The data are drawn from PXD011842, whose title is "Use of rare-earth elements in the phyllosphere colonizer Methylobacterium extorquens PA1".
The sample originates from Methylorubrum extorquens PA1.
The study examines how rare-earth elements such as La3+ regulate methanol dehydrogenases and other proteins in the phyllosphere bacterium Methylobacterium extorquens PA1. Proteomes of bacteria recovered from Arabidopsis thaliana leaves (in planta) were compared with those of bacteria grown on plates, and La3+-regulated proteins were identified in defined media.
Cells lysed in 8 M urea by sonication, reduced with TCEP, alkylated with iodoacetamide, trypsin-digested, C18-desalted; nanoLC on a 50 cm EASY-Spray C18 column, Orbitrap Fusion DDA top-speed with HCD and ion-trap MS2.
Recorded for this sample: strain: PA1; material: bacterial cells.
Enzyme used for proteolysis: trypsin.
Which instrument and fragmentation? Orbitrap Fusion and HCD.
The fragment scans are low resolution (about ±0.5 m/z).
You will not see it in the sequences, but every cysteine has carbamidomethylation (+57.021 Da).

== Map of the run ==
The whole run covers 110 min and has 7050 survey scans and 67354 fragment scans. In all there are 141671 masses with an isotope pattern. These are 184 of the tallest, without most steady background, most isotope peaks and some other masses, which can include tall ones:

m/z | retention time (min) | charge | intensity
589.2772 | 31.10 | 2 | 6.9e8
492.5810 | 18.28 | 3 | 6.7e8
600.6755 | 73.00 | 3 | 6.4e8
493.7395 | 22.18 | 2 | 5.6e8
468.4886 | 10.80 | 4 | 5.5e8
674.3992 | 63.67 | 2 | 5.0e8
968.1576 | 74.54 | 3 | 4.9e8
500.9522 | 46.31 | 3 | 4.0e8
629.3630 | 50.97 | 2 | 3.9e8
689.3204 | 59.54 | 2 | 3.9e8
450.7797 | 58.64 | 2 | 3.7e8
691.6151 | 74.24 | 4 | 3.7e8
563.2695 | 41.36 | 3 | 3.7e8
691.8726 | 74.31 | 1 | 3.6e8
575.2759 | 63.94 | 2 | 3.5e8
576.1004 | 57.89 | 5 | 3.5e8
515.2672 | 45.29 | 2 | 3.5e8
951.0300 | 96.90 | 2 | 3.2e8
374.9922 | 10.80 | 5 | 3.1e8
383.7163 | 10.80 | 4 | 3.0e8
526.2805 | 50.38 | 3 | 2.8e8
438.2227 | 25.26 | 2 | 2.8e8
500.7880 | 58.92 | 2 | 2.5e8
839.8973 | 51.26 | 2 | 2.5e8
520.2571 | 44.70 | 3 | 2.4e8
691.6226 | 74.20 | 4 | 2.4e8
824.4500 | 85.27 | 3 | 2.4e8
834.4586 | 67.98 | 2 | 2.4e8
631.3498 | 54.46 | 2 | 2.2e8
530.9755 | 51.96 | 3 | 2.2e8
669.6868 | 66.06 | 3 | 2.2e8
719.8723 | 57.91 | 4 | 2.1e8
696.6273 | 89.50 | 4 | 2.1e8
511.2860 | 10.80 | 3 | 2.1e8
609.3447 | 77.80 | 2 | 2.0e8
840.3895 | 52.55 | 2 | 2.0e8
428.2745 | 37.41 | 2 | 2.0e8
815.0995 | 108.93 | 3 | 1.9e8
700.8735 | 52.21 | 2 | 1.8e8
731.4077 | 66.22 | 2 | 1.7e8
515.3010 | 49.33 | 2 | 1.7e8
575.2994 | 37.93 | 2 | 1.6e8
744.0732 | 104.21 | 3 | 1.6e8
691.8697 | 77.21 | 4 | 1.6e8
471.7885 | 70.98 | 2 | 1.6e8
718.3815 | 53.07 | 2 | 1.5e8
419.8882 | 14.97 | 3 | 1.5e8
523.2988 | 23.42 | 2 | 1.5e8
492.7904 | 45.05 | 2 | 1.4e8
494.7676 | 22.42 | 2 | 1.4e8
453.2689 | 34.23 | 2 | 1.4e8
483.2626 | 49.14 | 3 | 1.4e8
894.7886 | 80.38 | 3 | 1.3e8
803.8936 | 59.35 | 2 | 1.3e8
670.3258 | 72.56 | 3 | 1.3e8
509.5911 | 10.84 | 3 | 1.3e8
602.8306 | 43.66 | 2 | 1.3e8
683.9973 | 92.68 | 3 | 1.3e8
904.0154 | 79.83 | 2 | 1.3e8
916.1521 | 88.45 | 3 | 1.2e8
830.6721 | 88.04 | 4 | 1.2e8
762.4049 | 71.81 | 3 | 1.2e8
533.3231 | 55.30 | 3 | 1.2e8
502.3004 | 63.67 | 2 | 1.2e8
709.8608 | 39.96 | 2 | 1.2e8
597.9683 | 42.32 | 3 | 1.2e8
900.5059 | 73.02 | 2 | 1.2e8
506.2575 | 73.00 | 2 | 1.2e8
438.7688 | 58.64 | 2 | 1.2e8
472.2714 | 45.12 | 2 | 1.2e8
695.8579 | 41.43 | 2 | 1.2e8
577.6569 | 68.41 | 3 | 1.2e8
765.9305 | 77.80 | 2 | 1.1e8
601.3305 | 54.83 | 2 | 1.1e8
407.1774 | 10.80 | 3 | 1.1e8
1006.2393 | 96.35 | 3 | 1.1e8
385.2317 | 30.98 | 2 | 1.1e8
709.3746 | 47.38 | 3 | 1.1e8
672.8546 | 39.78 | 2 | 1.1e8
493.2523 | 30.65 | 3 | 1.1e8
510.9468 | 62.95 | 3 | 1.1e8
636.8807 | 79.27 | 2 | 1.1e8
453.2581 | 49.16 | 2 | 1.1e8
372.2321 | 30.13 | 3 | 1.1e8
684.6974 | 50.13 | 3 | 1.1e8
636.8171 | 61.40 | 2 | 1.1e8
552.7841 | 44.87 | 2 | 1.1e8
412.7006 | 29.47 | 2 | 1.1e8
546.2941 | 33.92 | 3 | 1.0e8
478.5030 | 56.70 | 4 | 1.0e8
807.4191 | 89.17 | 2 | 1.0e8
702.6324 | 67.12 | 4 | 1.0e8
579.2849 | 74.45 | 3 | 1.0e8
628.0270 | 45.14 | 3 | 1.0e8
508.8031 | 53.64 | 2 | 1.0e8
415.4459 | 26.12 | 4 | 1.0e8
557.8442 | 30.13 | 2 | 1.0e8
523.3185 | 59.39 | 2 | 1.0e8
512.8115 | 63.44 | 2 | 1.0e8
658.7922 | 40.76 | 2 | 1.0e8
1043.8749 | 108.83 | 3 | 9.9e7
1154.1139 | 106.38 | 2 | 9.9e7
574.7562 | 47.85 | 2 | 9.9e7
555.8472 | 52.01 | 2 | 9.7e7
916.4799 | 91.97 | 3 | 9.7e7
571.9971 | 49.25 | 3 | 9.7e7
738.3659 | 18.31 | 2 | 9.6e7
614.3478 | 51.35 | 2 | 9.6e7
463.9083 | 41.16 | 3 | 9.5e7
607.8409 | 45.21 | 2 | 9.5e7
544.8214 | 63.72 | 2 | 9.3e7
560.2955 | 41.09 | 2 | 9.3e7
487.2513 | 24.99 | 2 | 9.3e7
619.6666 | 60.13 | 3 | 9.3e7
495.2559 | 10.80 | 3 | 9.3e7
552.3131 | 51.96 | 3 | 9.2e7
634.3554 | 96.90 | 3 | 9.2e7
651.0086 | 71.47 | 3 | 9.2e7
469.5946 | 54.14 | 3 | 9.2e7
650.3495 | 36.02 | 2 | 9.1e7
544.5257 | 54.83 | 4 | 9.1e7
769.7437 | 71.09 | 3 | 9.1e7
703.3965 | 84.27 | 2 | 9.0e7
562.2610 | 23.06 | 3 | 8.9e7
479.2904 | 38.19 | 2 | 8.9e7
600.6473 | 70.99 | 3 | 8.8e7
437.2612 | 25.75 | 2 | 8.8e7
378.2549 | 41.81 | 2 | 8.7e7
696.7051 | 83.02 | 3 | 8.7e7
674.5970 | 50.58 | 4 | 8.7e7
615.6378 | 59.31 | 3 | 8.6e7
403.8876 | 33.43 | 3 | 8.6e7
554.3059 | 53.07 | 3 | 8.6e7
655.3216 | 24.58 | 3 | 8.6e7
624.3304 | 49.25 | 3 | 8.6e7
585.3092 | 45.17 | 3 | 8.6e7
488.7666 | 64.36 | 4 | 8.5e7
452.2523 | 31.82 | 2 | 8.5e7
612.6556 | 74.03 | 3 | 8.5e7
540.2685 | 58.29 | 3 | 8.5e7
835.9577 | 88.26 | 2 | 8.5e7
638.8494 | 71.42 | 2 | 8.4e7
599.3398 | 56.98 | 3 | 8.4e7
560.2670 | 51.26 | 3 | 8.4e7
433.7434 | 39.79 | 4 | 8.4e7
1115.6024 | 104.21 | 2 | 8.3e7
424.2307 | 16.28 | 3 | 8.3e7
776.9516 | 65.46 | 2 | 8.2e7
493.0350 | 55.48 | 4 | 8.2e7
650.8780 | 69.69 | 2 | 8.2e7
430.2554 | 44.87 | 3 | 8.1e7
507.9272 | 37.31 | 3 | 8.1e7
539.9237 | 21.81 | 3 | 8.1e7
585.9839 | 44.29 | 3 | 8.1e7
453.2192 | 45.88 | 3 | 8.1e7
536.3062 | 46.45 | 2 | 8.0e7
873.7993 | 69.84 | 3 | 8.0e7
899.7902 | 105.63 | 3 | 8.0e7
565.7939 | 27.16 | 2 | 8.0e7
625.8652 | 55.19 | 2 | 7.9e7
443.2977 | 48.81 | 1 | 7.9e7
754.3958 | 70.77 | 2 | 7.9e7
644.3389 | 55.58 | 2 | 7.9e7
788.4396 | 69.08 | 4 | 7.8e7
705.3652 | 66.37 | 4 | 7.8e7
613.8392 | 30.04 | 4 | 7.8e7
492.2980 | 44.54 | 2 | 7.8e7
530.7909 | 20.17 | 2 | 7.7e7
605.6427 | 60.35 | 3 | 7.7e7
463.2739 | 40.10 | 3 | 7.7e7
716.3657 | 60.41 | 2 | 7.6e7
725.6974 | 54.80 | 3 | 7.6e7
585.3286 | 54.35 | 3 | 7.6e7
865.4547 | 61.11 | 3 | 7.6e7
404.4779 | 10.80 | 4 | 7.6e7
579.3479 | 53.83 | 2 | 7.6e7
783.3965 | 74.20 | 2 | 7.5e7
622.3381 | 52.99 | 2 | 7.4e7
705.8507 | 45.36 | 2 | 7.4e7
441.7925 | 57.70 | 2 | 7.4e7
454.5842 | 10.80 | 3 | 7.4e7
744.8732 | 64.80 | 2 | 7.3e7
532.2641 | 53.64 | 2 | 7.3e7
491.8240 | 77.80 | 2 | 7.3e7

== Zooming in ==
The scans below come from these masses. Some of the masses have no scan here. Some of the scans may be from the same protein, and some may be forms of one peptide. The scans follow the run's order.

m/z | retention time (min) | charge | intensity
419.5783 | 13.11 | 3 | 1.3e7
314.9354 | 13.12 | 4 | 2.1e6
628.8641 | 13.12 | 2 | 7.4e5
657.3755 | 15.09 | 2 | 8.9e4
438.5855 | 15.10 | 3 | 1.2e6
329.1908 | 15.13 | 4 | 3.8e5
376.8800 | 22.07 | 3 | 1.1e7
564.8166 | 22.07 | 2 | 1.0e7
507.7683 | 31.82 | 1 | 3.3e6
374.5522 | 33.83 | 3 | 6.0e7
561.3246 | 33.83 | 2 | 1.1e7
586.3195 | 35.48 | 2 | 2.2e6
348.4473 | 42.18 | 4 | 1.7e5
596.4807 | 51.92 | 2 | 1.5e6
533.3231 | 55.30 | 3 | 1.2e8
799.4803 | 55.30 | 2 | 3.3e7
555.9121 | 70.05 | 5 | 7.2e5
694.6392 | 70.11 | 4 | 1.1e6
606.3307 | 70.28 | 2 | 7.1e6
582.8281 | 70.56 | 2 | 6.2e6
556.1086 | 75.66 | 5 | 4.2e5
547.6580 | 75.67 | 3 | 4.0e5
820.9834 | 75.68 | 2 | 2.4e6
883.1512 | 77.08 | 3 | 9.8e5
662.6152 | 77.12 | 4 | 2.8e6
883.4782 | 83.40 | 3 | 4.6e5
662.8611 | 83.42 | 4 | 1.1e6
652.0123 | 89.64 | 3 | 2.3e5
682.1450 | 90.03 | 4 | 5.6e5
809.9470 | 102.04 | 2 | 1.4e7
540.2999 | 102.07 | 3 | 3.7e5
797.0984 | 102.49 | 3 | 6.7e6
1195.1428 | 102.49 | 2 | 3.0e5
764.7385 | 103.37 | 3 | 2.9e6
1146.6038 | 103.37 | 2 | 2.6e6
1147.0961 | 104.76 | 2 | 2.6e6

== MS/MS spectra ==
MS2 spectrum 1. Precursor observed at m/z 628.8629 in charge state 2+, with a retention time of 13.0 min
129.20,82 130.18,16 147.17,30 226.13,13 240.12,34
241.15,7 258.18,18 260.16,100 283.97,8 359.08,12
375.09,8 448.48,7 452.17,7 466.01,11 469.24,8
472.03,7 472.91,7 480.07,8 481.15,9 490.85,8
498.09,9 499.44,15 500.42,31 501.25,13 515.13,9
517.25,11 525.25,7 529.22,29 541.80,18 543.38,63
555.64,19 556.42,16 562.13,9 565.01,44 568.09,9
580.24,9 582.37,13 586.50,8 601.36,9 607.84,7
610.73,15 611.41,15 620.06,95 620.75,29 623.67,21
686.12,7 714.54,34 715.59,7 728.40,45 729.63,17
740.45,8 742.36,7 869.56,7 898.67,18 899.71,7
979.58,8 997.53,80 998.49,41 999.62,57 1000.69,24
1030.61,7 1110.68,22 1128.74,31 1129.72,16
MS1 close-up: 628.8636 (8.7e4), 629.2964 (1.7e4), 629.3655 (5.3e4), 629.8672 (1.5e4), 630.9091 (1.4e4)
Candidate: KETGIGKPADLK [99%]
From: Putative aliphatic sulfonates-binding protein (KEC54_01430, A0AAX3WFX3, Methylorubrum extorquens)
Labelled peaks:
y1-H2O+	129.20
y1+	147.17
b2-H2O+	240.12
b2+	258.18
y2+	260.16
b3+	359.08
y3+	375.09
b10++	499.44
y10++	500.42
y5-H2O+	525.25
b5+	529.22
y5+	543.38
y11++	565.01
b6+	586.50
precursor-H2O++	620.06
b7+	714.54
b7+ isotope	715.59
y7+	728.40
y9+	898.67
y9+ isotope	899.71
b10-H2O+	979.58
b10+	997.53
b10+ isotope	998.49
y10+	999.62
y10+ isotope	1000.69
b11+	1110.68
y11+	1128.74
y11+ isotope	1129.72

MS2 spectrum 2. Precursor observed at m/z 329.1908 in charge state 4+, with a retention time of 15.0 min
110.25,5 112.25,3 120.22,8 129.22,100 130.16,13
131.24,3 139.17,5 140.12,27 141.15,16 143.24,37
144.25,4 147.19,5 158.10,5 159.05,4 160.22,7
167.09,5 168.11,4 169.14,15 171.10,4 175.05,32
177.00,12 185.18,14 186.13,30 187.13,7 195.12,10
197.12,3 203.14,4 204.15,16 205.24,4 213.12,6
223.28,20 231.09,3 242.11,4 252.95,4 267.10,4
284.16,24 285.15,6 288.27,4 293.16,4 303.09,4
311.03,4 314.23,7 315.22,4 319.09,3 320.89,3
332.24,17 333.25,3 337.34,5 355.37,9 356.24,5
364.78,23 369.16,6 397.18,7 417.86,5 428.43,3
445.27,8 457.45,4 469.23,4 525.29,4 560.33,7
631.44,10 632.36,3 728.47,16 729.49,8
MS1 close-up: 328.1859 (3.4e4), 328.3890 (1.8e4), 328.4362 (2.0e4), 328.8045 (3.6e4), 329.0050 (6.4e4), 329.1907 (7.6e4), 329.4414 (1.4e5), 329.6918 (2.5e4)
Candidate: ETGIGKPADLKGK [99%]
From: Putative aliphatic sulfonates-binding protein (KEC54_01430, A0AAX3WFX3, Methylorubrum extorquens)
Labelled peaks:
y1-H2O+	129.22
y1+	147.19
y2-H2O+	186.13
a2+	203.14
y2+	204.15
b2-H2O+	213.12
y4++	223.28
b2+	231.09
b3+	288.27
y3-H2O+	314.23
y3+	332.24
y7++	364.78
y4+	445.27
y5+	560.33
y6+	631.44
y6+ isotope	632.36
y7+	728.47
y7+ isotope	729.49

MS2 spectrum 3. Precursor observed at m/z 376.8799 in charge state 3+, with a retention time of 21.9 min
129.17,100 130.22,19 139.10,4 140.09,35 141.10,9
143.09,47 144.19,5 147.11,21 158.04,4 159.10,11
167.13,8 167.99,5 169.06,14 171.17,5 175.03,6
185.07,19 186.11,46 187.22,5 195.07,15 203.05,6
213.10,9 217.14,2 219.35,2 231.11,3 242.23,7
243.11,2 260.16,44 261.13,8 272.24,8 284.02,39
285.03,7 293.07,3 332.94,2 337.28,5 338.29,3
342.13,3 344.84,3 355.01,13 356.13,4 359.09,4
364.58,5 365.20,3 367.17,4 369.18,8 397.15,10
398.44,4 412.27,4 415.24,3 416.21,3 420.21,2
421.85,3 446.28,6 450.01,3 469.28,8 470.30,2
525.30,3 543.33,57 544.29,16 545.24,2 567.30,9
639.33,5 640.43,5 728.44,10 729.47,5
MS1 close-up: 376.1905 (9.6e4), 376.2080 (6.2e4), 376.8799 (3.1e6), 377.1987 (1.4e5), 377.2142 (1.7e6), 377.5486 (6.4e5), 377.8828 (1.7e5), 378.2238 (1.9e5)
Relative to scan 1, the neutral mass is about 128.09 Da lighter. Recurring here: scan 1's y1+, y2+, y5+ and y7+. Shifted by that mass: scan 1's b3+ to 231.11 (b2+ here).
Candidate: ETGIGKPADLK [99%]
From: Putative aliphatic sulfonates-binding protein (KEC54_01430, A0AAX3WFX3, Methylorubrum extorquens)
Labelled peaks:
y1-H2O+	129.17
y1+	147.11
b2-H2O+	213.10
b2+	231.11
y2+	260.16
y5++	272.24
y4+	446.28
y5+	543.33
y5+ isotope	544.29
y7+	728.44
y7+ isotope	729.47

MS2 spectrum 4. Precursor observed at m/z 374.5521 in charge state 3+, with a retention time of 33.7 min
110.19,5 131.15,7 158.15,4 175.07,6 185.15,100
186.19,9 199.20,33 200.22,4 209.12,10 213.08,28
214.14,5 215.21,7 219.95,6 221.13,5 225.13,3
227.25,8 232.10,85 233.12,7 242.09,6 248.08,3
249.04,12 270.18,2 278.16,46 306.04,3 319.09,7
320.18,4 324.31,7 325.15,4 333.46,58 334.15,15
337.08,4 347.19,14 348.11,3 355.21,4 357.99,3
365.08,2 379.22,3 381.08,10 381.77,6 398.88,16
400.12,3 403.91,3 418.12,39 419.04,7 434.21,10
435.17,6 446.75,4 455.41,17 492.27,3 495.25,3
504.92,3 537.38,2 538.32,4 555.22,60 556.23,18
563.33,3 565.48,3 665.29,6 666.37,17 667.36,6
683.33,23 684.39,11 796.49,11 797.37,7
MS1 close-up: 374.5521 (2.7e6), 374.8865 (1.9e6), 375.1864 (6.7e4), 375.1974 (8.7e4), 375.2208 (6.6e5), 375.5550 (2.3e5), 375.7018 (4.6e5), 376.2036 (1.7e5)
Candidate: LVLLQHADGR [99%]
From: Putative aliphatic sulfonates-binding protein (KEC54_01430, A0AAX3WFX3, Methylorubrum extorquens)
Labelled peaks:
y1+	175.07
a2+	185.15
b2+	213.08
y2+	232.10
y5++	278.16
y3+	347.19
y7++	398.88
y4+	418.12
y4+ isotope	419.04
y8++	455.41
y9++	504.92
y5+	555.22
y5+ isotope	556.23
y6-H2O+	665.29
y6+	683.33
y6+ isotope	684.39
y7+	796.49
y7+ isotope	797.37

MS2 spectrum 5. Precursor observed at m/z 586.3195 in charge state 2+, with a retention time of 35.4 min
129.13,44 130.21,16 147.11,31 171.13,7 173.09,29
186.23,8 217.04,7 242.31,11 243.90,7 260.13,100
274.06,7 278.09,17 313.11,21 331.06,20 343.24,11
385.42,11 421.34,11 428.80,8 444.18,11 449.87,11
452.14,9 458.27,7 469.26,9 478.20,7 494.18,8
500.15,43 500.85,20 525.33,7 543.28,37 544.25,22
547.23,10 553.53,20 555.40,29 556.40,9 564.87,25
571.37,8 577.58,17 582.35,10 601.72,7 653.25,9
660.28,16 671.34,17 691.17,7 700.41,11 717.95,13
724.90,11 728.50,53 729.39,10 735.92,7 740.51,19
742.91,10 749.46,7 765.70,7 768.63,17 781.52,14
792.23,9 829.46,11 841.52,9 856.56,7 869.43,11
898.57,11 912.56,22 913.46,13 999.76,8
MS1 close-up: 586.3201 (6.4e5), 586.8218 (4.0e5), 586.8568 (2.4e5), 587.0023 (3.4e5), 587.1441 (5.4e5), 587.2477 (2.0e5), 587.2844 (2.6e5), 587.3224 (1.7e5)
Against scan 3, the neutral mass is about 43.01 Da heavier. Recurring here: scan 3's y1+, y2+, y5+ and y7+. Moved by the same mass: scan 3's b2+ to 274.06.
Candidate: [Carbamyl]-ETGIGKPADLK [90%]
From: Putative aliphatic sulfonates-binding protein (KEC54_01430, A0AAX3WFX3, Methylorubrum extorquens)
Labelled peaks:
y1-H2O+	129.13
y1+	147.11
b1+	173.09
y2+	260.13
b2+	274.06
b3-H2O+	313.11
b3+	331.06
y8++	421.34
b4+	444.18
y9++	449.87
y10++	500.15
y5-H2O+	525.33
y5+	543.28
precursor-H2O++	577.58
y6+	671.34
y7+	728.50
y7+ isotope	729.39
y8+	841.52
y9+	898.57

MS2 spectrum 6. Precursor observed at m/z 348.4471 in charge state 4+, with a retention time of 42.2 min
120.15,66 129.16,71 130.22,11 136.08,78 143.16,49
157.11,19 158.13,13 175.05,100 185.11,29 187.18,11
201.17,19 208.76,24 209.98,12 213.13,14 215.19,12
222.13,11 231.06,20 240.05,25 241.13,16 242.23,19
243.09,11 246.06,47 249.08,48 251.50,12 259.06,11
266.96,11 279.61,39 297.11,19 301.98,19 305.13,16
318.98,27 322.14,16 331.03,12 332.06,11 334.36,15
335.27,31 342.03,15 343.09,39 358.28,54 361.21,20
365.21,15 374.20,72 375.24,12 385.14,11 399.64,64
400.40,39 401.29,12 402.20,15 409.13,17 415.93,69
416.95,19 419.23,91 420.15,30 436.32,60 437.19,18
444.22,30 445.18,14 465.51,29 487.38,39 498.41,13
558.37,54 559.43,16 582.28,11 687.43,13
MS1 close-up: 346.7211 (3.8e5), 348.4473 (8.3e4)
Candidate: EKGFLEEALKAR [99%]
From: Putative aliphatic sulfonates-binding protein (KEC54_01430, A0AAX3WFX3, Methylorubrum extorquens)
Labelled peaks:
Imm-F	120.15
y1-H2O+	157.11
y1+	175.05
b2-H2O+	240.05
y2+	246.06
b3-H2O+	297.11
y3+	374.20
y3+ isotope	375.24
y8++	465.51
y4+	487.38
y5+	558.37
y5+ isotope	559.43
y6+	687.43

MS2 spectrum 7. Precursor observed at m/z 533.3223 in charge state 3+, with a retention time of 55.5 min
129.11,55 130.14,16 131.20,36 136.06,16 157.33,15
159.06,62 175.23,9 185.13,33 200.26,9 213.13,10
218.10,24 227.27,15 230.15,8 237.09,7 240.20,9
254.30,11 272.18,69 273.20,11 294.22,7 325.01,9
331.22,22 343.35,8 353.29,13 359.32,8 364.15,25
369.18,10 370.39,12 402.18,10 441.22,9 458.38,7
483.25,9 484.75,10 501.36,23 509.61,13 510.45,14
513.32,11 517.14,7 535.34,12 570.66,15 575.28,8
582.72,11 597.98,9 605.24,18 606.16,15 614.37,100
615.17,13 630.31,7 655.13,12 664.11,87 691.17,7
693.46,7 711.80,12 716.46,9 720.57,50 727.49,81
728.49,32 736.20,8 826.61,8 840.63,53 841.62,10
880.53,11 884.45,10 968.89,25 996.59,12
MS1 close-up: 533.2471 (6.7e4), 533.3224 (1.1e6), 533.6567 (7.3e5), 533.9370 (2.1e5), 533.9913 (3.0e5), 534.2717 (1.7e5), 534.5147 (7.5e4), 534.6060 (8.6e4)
Candidate: SALVSATKLPEAVIAK [99%]
From: a variant or close relative of Putative aliphatic sulfonates-binding protein (KEC54_01430, A0AAX3WFX3, Methylorubrum extorquens)
Labelled peaks:
y1-H2O+	129.11
a2+	131.20
b2+	159.06
y2+	218.10
b3+	272.18
y3+	331.22
b4-H2O+	353.29
b5+	458.38
y9++ or b10++	484.75
y5+	501.36
y10++	535.34
y12++	614.37
y13++	664.11
b14++	691.17
y14++	720.57
y7+	727.49
y7+ isotope	728.49
y8+	840.63
y8+ isotope	841.62

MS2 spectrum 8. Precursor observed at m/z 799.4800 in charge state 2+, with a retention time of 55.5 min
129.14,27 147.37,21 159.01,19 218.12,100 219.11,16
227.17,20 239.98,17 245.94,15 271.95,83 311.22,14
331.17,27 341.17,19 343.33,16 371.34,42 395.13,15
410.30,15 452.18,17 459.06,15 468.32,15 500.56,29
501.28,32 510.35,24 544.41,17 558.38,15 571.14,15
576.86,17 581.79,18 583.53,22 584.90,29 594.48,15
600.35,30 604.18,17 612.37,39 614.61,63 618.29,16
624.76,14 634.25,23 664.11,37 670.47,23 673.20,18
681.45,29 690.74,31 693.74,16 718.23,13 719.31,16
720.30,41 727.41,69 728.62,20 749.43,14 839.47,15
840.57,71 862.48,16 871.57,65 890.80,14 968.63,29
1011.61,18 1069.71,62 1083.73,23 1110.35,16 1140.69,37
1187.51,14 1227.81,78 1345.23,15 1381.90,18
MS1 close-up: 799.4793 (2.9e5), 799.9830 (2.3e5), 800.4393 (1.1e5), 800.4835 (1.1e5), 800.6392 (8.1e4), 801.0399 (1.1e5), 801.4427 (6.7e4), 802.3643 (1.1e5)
The same neutral mass as scan 7, in a different charge state and at about the same time. Shared peaks include that scan's y2+, y3+, y5+, y7+, y8+, y12++, y13++ and y14++.
Candidate: SALVSATKLPEAVIAK [99%]
From: a variant or close relative of Putative aliphatic sulfonates-binding protein (KEC54_01430, A0AAX3WFX3, Methylorubrum extorquens)
Labelled peaks:
y1-H2O+	129.14
b2+	159.01
y2+	218.12
y3+	331.17
a4+	343.33
b4+	371.34
y5+	501.28
y11++	571.14
b12++	584.90
b7-H2O+	612.37
y12++	614.61
y13++	664.11
y14++	720.30
y7+	727.41
y8+	840.57
b9+	871.57
y9+ or b10+	968.63
y10+	1069.71
y11+	1140.69
y12+	1227.81

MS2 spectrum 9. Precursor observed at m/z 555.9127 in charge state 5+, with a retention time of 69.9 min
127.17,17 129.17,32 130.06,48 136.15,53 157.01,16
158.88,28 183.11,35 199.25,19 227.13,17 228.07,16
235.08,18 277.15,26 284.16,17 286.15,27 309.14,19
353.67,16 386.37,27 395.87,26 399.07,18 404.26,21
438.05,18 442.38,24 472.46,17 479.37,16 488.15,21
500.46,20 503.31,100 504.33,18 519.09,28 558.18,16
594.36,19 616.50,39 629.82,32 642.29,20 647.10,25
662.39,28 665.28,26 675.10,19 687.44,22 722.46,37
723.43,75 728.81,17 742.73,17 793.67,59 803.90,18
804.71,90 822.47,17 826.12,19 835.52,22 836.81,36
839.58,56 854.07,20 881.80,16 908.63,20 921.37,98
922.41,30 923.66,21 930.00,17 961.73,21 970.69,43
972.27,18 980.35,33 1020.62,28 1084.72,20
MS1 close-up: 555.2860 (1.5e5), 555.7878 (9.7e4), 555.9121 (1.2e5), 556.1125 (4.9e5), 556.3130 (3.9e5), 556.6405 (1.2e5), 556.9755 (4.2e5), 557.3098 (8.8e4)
Candidate: INGNPIKVVYAYSRPEWTALVTRK [99%]
From: Putative aliphatic sulfonates-binding protein (KEC54_01430, A0AAX3WFX3, Methylorubrum extorquens)
Labelled peaks:
y1-H2O+	129.17
Imm-Y	136.15
y2-NH3+	286.15
b4+	399.07
y3+	404.26
y8++	488.15
y4+	503.31
y4+ isotope	504.33
y5+	616.50
y6+	687.44
y12++	722.46
y18+++	723.43
y13++	803.90
b15++ or b8+	836.81
y14++	839.58
y15++	921.37
y16++	970.69

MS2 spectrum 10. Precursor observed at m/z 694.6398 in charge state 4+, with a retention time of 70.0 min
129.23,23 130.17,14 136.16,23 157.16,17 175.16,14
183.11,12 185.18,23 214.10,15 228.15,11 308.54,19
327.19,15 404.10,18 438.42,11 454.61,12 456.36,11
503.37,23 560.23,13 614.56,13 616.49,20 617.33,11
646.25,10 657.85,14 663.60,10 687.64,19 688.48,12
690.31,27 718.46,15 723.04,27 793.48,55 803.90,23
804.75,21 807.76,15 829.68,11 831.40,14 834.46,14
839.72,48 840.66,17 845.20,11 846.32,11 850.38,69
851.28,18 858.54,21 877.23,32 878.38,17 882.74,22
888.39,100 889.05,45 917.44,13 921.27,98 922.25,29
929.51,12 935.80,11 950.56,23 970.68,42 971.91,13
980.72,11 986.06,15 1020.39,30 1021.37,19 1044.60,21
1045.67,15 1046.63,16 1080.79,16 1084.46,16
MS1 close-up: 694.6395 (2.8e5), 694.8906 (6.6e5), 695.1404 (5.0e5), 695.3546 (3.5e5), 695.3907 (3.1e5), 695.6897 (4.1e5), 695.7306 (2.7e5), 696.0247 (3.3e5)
The same neutral mass as scan 9, at another charge and at about the same time. Recurring here: scan 9's y3+, y4+, y5+, y6+, y13++, y14++, y15++ and y16++.
Candidate: INGNPIKVVYAYSRPEWTALVTRK [99%]
From: Putative aliphatic sulfonates-binding protein (KEC54_01430, A0AAX3WFX3, Methylorubrum extorquens)
Labelled peaks:
Imm-Y	136.16
b2+	228.15
y3+	404.10
y4+	503.37
y14+++	560.23
y15+++	614.56
y5+	616.49
y5+ isotope	617.33
y6+	687.64
precursor-H2O++++	690.31
y20+++	793.48
y13++	803.90
y14++	839.72
y22+++	850.38
b23+++	877.23
y23+++	888.39
y15++	921.27
y16++	970.68
y17++	1020.39
b19++	1080.79
y18++	1084.46

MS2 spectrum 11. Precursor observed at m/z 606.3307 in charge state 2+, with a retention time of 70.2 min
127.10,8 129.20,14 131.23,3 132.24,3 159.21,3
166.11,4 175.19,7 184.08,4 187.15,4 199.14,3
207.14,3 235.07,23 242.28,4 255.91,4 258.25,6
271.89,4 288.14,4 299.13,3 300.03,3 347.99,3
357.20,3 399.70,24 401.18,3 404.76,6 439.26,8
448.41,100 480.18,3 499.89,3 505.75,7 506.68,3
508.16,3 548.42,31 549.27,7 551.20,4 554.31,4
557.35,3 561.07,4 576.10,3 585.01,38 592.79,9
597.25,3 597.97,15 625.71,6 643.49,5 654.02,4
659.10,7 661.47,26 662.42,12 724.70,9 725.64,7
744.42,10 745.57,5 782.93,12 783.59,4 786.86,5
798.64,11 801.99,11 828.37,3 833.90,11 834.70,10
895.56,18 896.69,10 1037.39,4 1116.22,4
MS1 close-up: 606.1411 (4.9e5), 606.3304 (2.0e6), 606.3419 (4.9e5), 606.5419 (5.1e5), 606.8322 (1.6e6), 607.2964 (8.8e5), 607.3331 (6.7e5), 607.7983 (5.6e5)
Candidate: [Carbamyl]-GTDPHIFLIR [80%]
From: Putative aliphatic sulfonates-binding protein (KEC54_01430, A0AAX3WFX3, Methylorubrum extorquens), if the peptide is right
Labelled peaks:
y1+	175.19
b2-H2O+	184.08
y2+	288.14
b3-H2O+	299.13
y6++	399.70
y7++	448.41
y4+	548.42
y4+ isotope	549.27
b5+	551.20
y5-H2O+	643.49
y5+	661.47
y5+ isotope	662.42
y6+	798.64
y7+	895.56
y7+ isotope	896.69

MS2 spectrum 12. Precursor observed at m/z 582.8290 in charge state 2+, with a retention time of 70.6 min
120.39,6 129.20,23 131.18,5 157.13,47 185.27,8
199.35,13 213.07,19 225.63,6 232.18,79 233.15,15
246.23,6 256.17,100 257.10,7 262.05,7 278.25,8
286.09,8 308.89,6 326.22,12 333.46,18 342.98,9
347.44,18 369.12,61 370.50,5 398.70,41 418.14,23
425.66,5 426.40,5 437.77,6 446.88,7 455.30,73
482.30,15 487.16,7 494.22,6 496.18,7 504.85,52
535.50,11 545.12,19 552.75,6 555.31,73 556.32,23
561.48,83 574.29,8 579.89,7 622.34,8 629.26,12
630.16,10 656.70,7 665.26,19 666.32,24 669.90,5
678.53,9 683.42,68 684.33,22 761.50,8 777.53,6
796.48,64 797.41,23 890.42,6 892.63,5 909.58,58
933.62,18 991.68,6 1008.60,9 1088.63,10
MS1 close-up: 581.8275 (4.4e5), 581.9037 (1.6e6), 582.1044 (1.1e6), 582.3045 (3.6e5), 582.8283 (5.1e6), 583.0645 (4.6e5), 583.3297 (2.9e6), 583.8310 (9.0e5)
Relative to scan 4, this peptide measures about 43.01 Da heavier. The peaks in common include that scan's y4+, y5+, y5++, y6+, y7+, y7++, y8++ and y9++. Moved by the same mass: scan 4's b2+ to 256.17.
Candidate: [Carbamyl]-LVLLQHADGR [90%]
From: Putative aliphatic sulfonates-binding protein (KEC54_01430, A0AAX3WFX3, Methylorubrum extorquens)
Labelled peaks:
a1+	129.20
b1+	157.13
y2+	232.18
b2+	256.17
y5++	278.25
b3+	369.12
y7++	398.70
y4+	418.14
y8++	455.30
b4+	482.30
y9++	504.85
y5+	555.31
y5+ isotope	556.32
y6-H2O+	665.26
y6-NH3+	666.32
y6+	683.42
y6+ isotope	684.33
y7+	796.48
y7+ isotope	797.41
y8+	909.58
b8+	933.62
y9+	1008.60

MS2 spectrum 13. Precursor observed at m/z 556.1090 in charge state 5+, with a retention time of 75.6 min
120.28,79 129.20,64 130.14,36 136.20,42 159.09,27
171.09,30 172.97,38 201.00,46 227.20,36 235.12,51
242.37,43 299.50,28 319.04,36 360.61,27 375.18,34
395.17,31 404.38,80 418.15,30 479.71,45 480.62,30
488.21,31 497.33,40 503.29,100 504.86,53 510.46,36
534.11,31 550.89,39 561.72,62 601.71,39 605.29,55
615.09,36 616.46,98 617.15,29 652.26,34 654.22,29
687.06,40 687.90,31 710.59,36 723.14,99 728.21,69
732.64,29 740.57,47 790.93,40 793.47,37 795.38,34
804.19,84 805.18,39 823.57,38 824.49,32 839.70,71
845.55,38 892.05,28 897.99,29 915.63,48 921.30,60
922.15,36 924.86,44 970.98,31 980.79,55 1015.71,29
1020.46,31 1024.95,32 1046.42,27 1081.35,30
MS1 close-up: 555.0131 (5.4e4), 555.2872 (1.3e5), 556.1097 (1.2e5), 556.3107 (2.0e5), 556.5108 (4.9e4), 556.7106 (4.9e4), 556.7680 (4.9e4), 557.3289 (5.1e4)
Candidate: no reliable match

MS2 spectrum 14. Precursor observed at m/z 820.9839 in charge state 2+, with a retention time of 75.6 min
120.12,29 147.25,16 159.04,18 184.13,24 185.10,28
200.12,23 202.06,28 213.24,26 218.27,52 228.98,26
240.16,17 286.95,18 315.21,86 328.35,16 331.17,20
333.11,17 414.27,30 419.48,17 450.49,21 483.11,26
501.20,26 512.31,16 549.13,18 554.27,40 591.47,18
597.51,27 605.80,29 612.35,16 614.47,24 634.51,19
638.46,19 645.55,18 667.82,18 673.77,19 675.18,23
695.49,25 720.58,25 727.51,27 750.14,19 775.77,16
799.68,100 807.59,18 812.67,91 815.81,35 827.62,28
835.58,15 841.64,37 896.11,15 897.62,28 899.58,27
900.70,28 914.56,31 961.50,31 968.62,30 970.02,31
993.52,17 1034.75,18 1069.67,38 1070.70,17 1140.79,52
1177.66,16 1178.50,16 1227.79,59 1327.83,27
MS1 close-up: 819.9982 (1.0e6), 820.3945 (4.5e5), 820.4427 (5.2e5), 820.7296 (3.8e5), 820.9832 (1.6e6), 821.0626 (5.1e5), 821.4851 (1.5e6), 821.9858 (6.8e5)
Compared with scan 8, this peptide measures about 43.01 Da heavier. Recurring here: scan 8's y2+, y3+, y7+, y10+, y11+, y12+, y12++ and y14++. Shifted by that mass: scan 8's b2+ to 202.06, b4+ to 414.27, b9+ to 914.56.
Candidate: [Carbamyl]-SALVSATKLPEAVIAK [85%]
From: a variant or close relative of Putative aliphatic sulfonates-binding protein (KEC54_01430, A0AAX3WFX3, Methylorubrum extorquens)
Labelled peaks:
y1+	147.25
b2-H2O+	184.13
y2-H2O+	200.12
b2+	202.06
y2+	218.27
b3+	315.21
y3+	331.17
b4+	414.27
b5+ or y5+	501.20
b6-H2O+	554.27
y12++	614.47
y14++	720.58
y7+	727.51
b9-NH3+	897.62
b9+	914.56
y9+	968.62
b10-H2O+	993.52
y10+	1069.67
y10+ isotope	1070.70
y11+	1140.79
y12+	1227.79

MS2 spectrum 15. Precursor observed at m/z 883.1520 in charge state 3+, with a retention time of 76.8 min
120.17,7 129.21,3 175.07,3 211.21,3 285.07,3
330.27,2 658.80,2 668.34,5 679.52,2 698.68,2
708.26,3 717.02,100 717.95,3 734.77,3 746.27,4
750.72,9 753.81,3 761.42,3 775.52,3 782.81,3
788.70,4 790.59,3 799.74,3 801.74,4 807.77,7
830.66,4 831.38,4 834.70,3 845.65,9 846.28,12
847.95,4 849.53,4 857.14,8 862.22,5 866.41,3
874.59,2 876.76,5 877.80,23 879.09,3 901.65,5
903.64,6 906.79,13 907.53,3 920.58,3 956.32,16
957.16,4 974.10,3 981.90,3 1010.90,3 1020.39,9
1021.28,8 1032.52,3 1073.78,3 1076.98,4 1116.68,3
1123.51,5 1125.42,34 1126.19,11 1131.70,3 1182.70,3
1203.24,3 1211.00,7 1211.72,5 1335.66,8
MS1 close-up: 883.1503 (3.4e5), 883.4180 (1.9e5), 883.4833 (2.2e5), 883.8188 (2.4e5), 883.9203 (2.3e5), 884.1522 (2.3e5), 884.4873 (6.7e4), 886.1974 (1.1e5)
Against scan 9, this peptide measures about 128.09 Da lighter. Moved by the same mass, divided by the ion's charge: that scan's y14++ to 775.52 (y13++ here), y15++ to 857.14 (y14++ here), y16++ to 906.79 (y15++ here).
Candidate: INGNPIKVVYAYSRPEWTALVTR [99%]
From: Putative aliphatic sulfonates-binding protein (KEC54_01430, A0AAX3WFX3, Methylorubrum extorquens)
Labelled peaks:
y1+	175.07
b3+	285.07
y19+++	750.72
y13++	775.52
y22+++	845.65
y7+	846.28
y14++	857.14
b16++	901.65
y15++	906.79
y16++	956.32
y17++	1020.39
y19++	1125.42
y10-NH3+	1211.72

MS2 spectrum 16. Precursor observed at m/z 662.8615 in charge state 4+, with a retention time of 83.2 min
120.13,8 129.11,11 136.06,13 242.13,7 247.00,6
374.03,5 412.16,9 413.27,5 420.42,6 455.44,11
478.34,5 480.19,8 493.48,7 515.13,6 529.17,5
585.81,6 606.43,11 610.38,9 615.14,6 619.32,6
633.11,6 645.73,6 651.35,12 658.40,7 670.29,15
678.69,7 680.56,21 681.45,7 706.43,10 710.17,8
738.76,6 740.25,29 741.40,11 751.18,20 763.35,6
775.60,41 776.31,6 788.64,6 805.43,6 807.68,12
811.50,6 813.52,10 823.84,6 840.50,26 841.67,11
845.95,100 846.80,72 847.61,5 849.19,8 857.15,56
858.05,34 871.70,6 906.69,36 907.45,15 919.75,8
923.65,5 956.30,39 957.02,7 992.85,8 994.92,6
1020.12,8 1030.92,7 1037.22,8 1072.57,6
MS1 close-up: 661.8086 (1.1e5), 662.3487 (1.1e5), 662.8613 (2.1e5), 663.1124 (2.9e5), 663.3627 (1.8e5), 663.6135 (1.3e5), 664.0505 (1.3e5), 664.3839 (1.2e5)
Relative to scan 15, the neutral mass is about 0.98 Da heavier. Recurring here: scan 15's y13++, y14++, y15++, y16++, y17++ and y22+++.
Candidate: IN[Deamidated]GNPIKVVYAYSRPEWTALVTR [85%]
From: Putative aliphatic sulfonates-binding protein (KEC54_01430, A0AAX3WFX3, Methylorubrum extorquens)
Labelled peaks:
Imm-Y	136.06
b5-NH3+	480.19
b11++	585.81
b6+	610.38
y17+++	680.56
y12++	740.25
y13++	775.60
y21+++	807.68
y22+++	845.95
y14++	857.15
y15++	906.69
y16++	956.30
b17++	994.92
y17++	1020.12
y9+	1072.57

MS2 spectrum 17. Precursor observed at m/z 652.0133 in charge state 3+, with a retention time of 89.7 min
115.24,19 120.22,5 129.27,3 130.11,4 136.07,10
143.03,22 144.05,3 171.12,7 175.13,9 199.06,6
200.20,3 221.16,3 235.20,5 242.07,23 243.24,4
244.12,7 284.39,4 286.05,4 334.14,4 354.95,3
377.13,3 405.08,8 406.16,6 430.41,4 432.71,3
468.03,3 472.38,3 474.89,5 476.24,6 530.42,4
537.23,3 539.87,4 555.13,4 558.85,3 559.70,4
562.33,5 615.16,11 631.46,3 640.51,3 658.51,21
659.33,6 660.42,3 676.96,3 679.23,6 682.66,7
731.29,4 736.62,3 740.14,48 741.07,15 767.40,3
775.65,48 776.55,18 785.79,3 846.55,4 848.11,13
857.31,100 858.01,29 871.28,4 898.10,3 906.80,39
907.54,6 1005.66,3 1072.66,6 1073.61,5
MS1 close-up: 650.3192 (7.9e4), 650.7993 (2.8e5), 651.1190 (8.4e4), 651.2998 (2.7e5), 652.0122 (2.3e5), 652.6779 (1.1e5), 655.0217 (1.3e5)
Relative to scan 15, the neutral mass is about 693.42 Da lighter. Recurring here: scan 15's y1+, y7+, y13++, y14++ and y15++.
Candidate: [Carbamyl]-VVYAYSRPEWTALVTR [90%]
From: Putative aliphatic sulfonates-binding protein (KEC54_01430, A0AAX3WFX3, Methylorubrum extorquens)
Labelled peaks:
Imm-Y	136.07
b1+	143.03
y1+	175.13
b2+	242.07
a3+	377.13
b3+	405.08
b4+	476.24
y10++	615.16
y11++	658.51
y12++	740.14
y13++	775.65
y7+	846.55
y14-H2O++	848.11
y14++	857.31
y15++	906.80
y9+	1072.66
y9+ isotope	1073.61

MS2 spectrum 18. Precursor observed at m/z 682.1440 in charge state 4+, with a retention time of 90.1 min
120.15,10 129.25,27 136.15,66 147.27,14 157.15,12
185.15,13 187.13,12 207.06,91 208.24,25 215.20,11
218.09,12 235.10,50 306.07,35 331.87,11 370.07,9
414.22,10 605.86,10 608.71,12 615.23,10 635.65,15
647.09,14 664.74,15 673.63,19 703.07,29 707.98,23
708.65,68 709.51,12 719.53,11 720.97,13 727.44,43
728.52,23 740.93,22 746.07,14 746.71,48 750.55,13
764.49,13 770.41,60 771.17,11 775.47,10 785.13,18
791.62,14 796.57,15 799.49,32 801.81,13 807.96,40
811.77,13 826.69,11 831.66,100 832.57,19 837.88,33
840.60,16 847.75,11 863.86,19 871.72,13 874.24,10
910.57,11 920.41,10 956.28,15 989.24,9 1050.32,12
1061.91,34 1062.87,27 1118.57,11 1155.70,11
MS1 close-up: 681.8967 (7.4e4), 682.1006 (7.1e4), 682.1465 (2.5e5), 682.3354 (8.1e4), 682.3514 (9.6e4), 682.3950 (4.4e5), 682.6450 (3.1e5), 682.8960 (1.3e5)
Relative to scan 8, the neutral mass is about 1127.60 Da heavier. The peaks in common include that scan's y2+, y7+ and y8+.
Candidate: AYALANPDALKSALVSATKLPEAVIAK [99%]
From: a variant or close relative of Putative aliphatic sulfonates-binding protein (KEC54_01430, A0AAX3WFX3, Methylorubrum extorquens)
Labelled peaks:
Imm-Y	136.15
y1+	147.27
a2+	207.06
y2+	218.09
b2+	235.10
b3+	306.07
y7+	727.44
y7+ isotope	728.52
y16++	799.49
y24+++	807.96
y8+	840.60
y17++	863.86
y18++	920.41
y21++	1061.91
y22++	1118.57

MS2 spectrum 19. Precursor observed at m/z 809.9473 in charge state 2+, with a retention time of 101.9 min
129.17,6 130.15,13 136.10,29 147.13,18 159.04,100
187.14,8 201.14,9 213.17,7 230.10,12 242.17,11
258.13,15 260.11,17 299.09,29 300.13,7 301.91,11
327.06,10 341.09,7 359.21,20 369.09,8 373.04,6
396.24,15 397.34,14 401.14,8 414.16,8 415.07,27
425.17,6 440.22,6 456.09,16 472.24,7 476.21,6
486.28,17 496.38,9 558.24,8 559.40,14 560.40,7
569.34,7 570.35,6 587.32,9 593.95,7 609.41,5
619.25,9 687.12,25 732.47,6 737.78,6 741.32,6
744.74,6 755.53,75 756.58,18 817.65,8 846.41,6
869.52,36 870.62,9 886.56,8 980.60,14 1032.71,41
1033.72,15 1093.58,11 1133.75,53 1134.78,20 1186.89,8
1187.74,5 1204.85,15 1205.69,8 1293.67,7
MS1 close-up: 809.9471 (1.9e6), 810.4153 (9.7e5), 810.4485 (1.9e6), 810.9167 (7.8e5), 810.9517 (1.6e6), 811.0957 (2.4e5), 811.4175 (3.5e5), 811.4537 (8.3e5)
Candidate: LDWATYNPVSLVLK [99%]
From: Putative aliphatic sulfonates-binding protein (KEC54_01430, A0AAX3WFX3, Methylorubrum extorquens)
Labelled peaks:
y1-H2O+	129.17
y1-NH3+	130.15
Imm-Y	136.10
y1+	147.13
Imm-W	159.04
a2+	201.14
y2-H2O+	242.17
y2+	260.11
y3+	359.21
b3+	415.07
y4+	472.24
b4+	486.28
y5+	559.40
y5+ isotope	560.40
b5-H2O+	569.34
b5+	587.32
y11-H2O++	593.95
y12-H2O++	687.12
b6-H2O+	732.47
y7+	755.53
y7+ isotope	756.58
b7-H2O+	846.41
y8+	869.52
y8+ isotope	870.62
y9+	1032.71
y9+ isotope	1033.72
y10+	1133.75
y10+ isotope	1134.78
y11-H2O+	1186.89
y11+	1204.85
y11+ isotope	1205.69

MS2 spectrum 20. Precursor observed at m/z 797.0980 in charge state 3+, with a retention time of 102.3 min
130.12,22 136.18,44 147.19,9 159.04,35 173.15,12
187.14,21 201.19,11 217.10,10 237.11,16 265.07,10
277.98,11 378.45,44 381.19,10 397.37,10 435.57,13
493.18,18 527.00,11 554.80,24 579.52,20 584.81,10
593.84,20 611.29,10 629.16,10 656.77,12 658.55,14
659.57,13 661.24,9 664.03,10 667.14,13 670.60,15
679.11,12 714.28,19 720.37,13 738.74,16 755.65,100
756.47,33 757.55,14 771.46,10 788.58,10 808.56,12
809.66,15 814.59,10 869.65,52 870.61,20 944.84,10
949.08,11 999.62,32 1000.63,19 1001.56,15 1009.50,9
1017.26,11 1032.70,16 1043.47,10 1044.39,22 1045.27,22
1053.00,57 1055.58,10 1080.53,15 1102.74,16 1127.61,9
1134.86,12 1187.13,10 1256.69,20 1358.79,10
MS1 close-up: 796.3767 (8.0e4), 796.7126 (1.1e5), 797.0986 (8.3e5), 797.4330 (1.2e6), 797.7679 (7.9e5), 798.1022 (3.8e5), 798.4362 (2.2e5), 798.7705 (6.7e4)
Compared with scan 19, the neutral mass is about 770.39 Da heavier. Shared peaks include scan 19's y1+, y7+, y8+ and y9+. Shifted by that mass: scan 19's b4+ to 1256.69 (b11+ here).
Candidate: ADVSEIRLDWATYNPVSLVLK [99%]
From: Putative aliphatic sulfonates-binding protein (KEC54_01430, A0AAX3WFX3, Methylorubrum extorquens)
Labelled peaks:
Imm-Y	136.18
y1+	147.19
Imm-W	159.04
b2+	187.14
y7++	378.45
y8++	435.57
b11++	629.16
y6+	658.55
b12-H2O++	670.60
y7+	755.65
y7+ isotope	756.47
b7+	771.46
y8+	869.65
y8+ isotope	870.61
y16++	944.84
b9+	999.62
b9+ isotope	1000.63
y9+	1032.70
y18++	1053.00
b11+	1256.69

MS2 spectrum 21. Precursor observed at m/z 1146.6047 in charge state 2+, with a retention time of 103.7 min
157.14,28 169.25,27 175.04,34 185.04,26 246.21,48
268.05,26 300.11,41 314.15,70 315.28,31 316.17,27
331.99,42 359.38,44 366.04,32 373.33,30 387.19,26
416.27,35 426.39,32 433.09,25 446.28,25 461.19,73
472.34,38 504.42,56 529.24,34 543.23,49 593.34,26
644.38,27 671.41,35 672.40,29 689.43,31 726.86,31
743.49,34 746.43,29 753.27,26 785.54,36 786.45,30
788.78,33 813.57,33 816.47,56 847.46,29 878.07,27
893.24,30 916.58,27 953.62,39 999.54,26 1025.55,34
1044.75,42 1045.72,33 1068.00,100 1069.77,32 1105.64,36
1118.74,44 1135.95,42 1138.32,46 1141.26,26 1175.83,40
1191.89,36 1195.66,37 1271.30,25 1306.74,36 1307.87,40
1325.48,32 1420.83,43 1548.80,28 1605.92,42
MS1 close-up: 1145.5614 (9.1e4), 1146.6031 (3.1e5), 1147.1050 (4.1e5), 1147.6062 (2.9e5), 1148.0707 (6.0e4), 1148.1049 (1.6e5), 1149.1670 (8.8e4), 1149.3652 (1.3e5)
Candidate: ALEFLNGGAIDFGSSAGAAALLAR [99%]
From: Putative aliphatic sulfonates-binding protein (KEC54_01430, A0AAX3WFX3, Methylorubrum extorquens)
Labelled peaks:
a2+ or y1-H2O+	157.14
y1+	175.04
b2+	185.04
y2+	246.21
b3+	314.15
y3+	359.38
a4+	433.09
b4+	461.19
y4+	472.34
y5+	543.23
b6-NH3+	671.41
y9+	813.57
y20++	916.58
y12+	1044.75
y12+ isotope	1045.72
y13+	1191.89
y14+	1306.74

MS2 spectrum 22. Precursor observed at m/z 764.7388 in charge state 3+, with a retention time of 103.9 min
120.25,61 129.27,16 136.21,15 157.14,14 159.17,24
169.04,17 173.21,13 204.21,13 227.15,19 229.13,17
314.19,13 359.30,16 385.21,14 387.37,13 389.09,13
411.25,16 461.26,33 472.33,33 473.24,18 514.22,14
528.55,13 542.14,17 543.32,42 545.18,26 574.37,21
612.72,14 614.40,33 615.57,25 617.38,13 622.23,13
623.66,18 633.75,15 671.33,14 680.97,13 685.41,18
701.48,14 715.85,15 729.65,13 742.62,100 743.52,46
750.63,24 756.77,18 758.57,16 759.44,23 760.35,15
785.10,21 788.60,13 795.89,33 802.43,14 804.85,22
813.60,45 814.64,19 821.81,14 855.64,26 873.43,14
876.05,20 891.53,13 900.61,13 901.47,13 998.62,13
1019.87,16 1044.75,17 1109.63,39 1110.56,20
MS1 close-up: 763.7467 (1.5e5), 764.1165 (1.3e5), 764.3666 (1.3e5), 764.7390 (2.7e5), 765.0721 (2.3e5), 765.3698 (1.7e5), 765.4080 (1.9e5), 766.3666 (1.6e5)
The same neutral mass as scan 21, at another charge and at about the same time. The peaks in common include that scan's b3+, b4+, y3+, y4+, y5+, y9+ and y12+.
Candidate: ALEFLNGGAIDFGSSAGAAALLAR [99%]
From: Putative aliphatic sulfonates-binding protein (KEC54_01430, A0AAX3WFX3, Methylorubrum extorquens)
Labelled peaks:
Imm-F	120.25
a2+ or y1-H2O+	157.14
y2-NH3+	229.13
b3+	314.19
y3+	359.30
b4+	461.26
y4+	472.33
y5+	543.32
b5+	574.37
y6+	614.40
b6-NH3+	671.33
y7+	685.41
y8+	742.62
y8+ isotope	743.52
b8+	802.43
y9+	813.60
y9+ isotope	814.64
b9+	873.43
y10+	900.61
y12+	1044.75

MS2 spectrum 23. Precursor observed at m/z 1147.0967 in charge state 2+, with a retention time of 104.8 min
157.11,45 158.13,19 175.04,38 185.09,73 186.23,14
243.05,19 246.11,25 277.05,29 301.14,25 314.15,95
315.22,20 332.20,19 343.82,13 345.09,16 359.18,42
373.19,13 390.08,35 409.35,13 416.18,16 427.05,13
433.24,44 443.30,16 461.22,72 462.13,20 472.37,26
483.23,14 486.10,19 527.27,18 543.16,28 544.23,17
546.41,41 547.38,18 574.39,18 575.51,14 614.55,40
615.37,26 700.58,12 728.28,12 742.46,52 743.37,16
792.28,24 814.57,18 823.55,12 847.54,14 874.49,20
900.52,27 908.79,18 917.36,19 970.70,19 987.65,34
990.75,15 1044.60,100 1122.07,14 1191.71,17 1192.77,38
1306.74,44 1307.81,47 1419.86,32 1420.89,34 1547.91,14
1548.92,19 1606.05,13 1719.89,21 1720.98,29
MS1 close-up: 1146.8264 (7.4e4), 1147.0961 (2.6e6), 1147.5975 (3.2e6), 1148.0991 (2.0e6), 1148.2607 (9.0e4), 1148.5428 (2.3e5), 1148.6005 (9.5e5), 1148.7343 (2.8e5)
Compared with scan 21, this peptide measures about 0.98 Da heavier. The peaks in common include that scan's y1+, y2+, y3+, y4+, y5+, y12+, y13+ and y14+.
Candidate: ALEFLN[Deamidated]GGAIDFGSSAGAAALLAR [70%]
From: Putative aliphatic sulfonates-binding protein (KEC54_01430, A0AAX3WFX3, Methylorubrum extorquens), if the peptide is right
Labelled peaks:
a2+	157.11
y1+	175.04
b2+	185.09
y2+	246.11
b3+	314.15
y3+	359.18
a4+	433.24
b4-H2O+	443.30
b4+	461.22
b4+ isotope	462.13
y4+	472.37
y5+	543.16
a5+	546.41
b5+	574.39
y6+	614.55
b7-H2O+	728.28
y8+	742.46
y8+ isotope	743.37
b9+	874.49
y10+	900.52
y20++	917.36
y11+ or b10+	987.65
y21++	990.75
y12+	1044.60
y13+	1191.71
y14+	1306.74
y15+	1419.86
y15+ isotope	1420.89
y17+	1547.91
y19+	1719.89

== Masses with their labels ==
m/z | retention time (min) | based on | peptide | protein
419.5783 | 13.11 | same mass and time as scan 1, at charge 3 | KETGIGKPADLK | Putative aliphatic sulfonates-binding protein (A0AAX3WFX3)
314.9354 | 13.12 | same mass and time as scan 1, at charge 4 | KETGIGKPADLK | Putative aliphatic sulfonates-binding protein (A0AAX3WFX3)
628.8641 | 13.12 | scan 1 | KETGIGKPADLK | Putative aliphatic sulfonates-binding protein (A0AAX3WFX3)
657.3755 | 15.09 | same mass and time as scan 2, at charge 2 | ETGIGKPADLKGK | Putative aliphatic sulfonates-binding protein (A0AAX3WFX3)
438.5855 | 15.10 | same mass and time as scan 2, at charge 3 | ETGIGKPADLKGK | Putative aliphatic sulfonates-binding protein (A0AAX3WFX3)
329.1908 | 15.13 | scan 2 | ETGIGKPADLKGK | Putative aliphatic sulfonates-binding protein (A0AAX3WFX3)
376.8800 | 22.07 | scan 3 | ETGIGKPADLK | Putative aliphatic sulfonates-binding protein (A0AAX3WFX3)
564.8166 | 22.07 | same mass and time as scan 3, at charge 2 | ETGIGKPADLK | Putative aliphatic sulfonates-binding protein (A0AAX3WFX3)
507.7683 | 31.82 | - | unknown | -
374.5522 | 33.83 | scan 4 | LVLLQHADGR | Putative aliphatic sulfonates-binding protein (A0AAX3WFX3)
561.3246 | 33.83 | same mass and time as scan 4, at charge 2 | LVLLQHADGR | Putative aliphatic sulfonates-binding protein (A0AAX3WFX3)
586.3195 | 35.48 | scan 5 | [Carbamyl]-ETGIGKPADLK | Putative aliphatic sulfonates-binding protein (A0AAX3WFX3)
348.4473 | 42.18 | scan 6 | EKGFLEEALKAR | Putative aliphatic sulfonates-binding protein (A0AAX3WFX3)
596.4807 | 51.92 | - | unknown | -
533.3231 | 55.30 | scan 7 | SALVSATKLPEAVIAK | a variant or close relative of Putative aliphatic sulfonates-binding protein (A0AAX3WFX3)
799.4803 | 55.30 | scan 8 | SALVSATKLPEAVIAK | a variant or close relative of Putative aliphatic sulfonates-binding protein (A0AAX3WFX3)
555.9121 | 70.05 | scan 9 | INGNPIKVVYAYSRPEWTALVTRK | Putative aliphatic sulfonates-binding protein (A0AAX3WFX3)
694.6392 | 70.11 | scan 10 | INGNPIKVVYAYSRPEWTALVTRK | Putative aliphatic sulfonates-binding protein (A0AAX3WFX3)
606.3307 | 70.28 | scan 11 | [Carbamyl]-GTDPHIFLIR (uncertain) | Putative aliphatic sulfonates-binding protein (A0AAX3WFX3), if the peptide is right
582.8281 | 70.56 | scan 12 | [Carbamyl]-LVLLQHADGR | Putative aliphatic sulfonates-binding protein (A0AAX3WFX3)
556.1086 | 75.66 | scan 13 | unknown | -
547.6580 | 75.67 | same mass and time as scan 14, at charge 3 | [Carbamyl]-SALVSATKLPEAVIAK | a variant or close relative of Putative aliphatic sulfonates-binding protein (A0AAX3WFX3)
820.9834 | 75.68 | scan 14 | [Carbamyl]-SALVSATKLPEAVIAK | a variant or close relative of Putative aliphatic sulfonates-binding protein (A0AAX3WFX3)
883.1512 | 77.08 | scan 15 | INGNPIKVVYAYSRPEWTALVTR | Putative aliphatic sulfonates-binding protein (A0AAX3WFX3)
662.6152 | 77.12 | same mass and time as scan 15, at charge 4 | INGNPIKVVYAYSRPEWTALVTR | Putative aliphatic sulfonates-binding protein (A0AAX3WFX3)
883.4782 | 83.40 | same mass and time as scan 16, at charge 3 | IN[Deamidated]GNPIKVVYAYSRPEWTALVTR | Putative aliphatic sulfonates-binding protein (A0AAX3WFX3)
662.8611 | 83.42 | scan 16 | IN[Deamidated]GNPIKVVYAYSRPEWTALVTR | Putative aliphatic sulfonates-binding protein (A0AAX3WFX3)
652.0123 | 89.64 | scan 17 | [Carbamyl]-VVYAYSRPEWTALVTR | Putative aliphatic sulfonates-binding protein (A0AAX3WFX3)
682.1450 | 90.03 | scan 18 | AYALANPDALKSALVSATKLPEAVIAK | a variant or close relative of Putative aliphatic sulfonates-binding protein (A0AAX3WFX3)
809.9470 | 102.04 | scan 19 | LDWATYNPVSLVLK | Putative aliphatic sulfonates-binding protein (A0AAX3WFX3)
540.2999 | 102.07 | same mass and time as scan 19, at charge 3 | LDWATYNPVSLVLK | Putative aliphatic sulfonates-binding protein (A0AAX3WFX3)
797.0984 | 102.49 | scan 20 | ADVSEIRLDWATYNPVSLVLK | Putative aliphatic sulfonates-binding protein (A0AAX3WFX3)
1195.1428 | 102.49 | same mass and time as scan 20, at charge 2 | ADVSEIRLDWATYNPVSLVLK | Putative aliphatic sulfonates-binding protein (A0AAX3WFX3)
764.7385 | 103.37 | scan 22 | ALEFLNGGAIDFGSSAGAAALLAR | Putative aliphatic sulfonates-binding protein (A0AAX3WFX3)
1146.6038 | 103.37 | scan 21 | ALEFLNGGAIDFGSSAGAAALLAR | Putative aliphatic sulfonates-binding protein (A0AAX3WFX3)
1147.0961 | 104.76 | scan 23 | ALEFLN[Deamidated]GGAIDFGSSAGAAALLAR (uncertain) | Putative aliphatic sulfonates-binding protein (A0AAX3WFX3), if the peptide is right

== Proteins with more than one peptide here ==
- Scans 1, 2, 3, 4, 5, 6, 7, 8, 9, 10, 12, 14, 15, 16, 17, 18, 19, 20, 21 and 22: 13 peptides of Putative aliphatic sulfonates-binding protein (KEC54_01430, A0AAX3WFX3, Methylorubrum extorquens) or of its close relatives. Scans 11 and 23 may belong here too.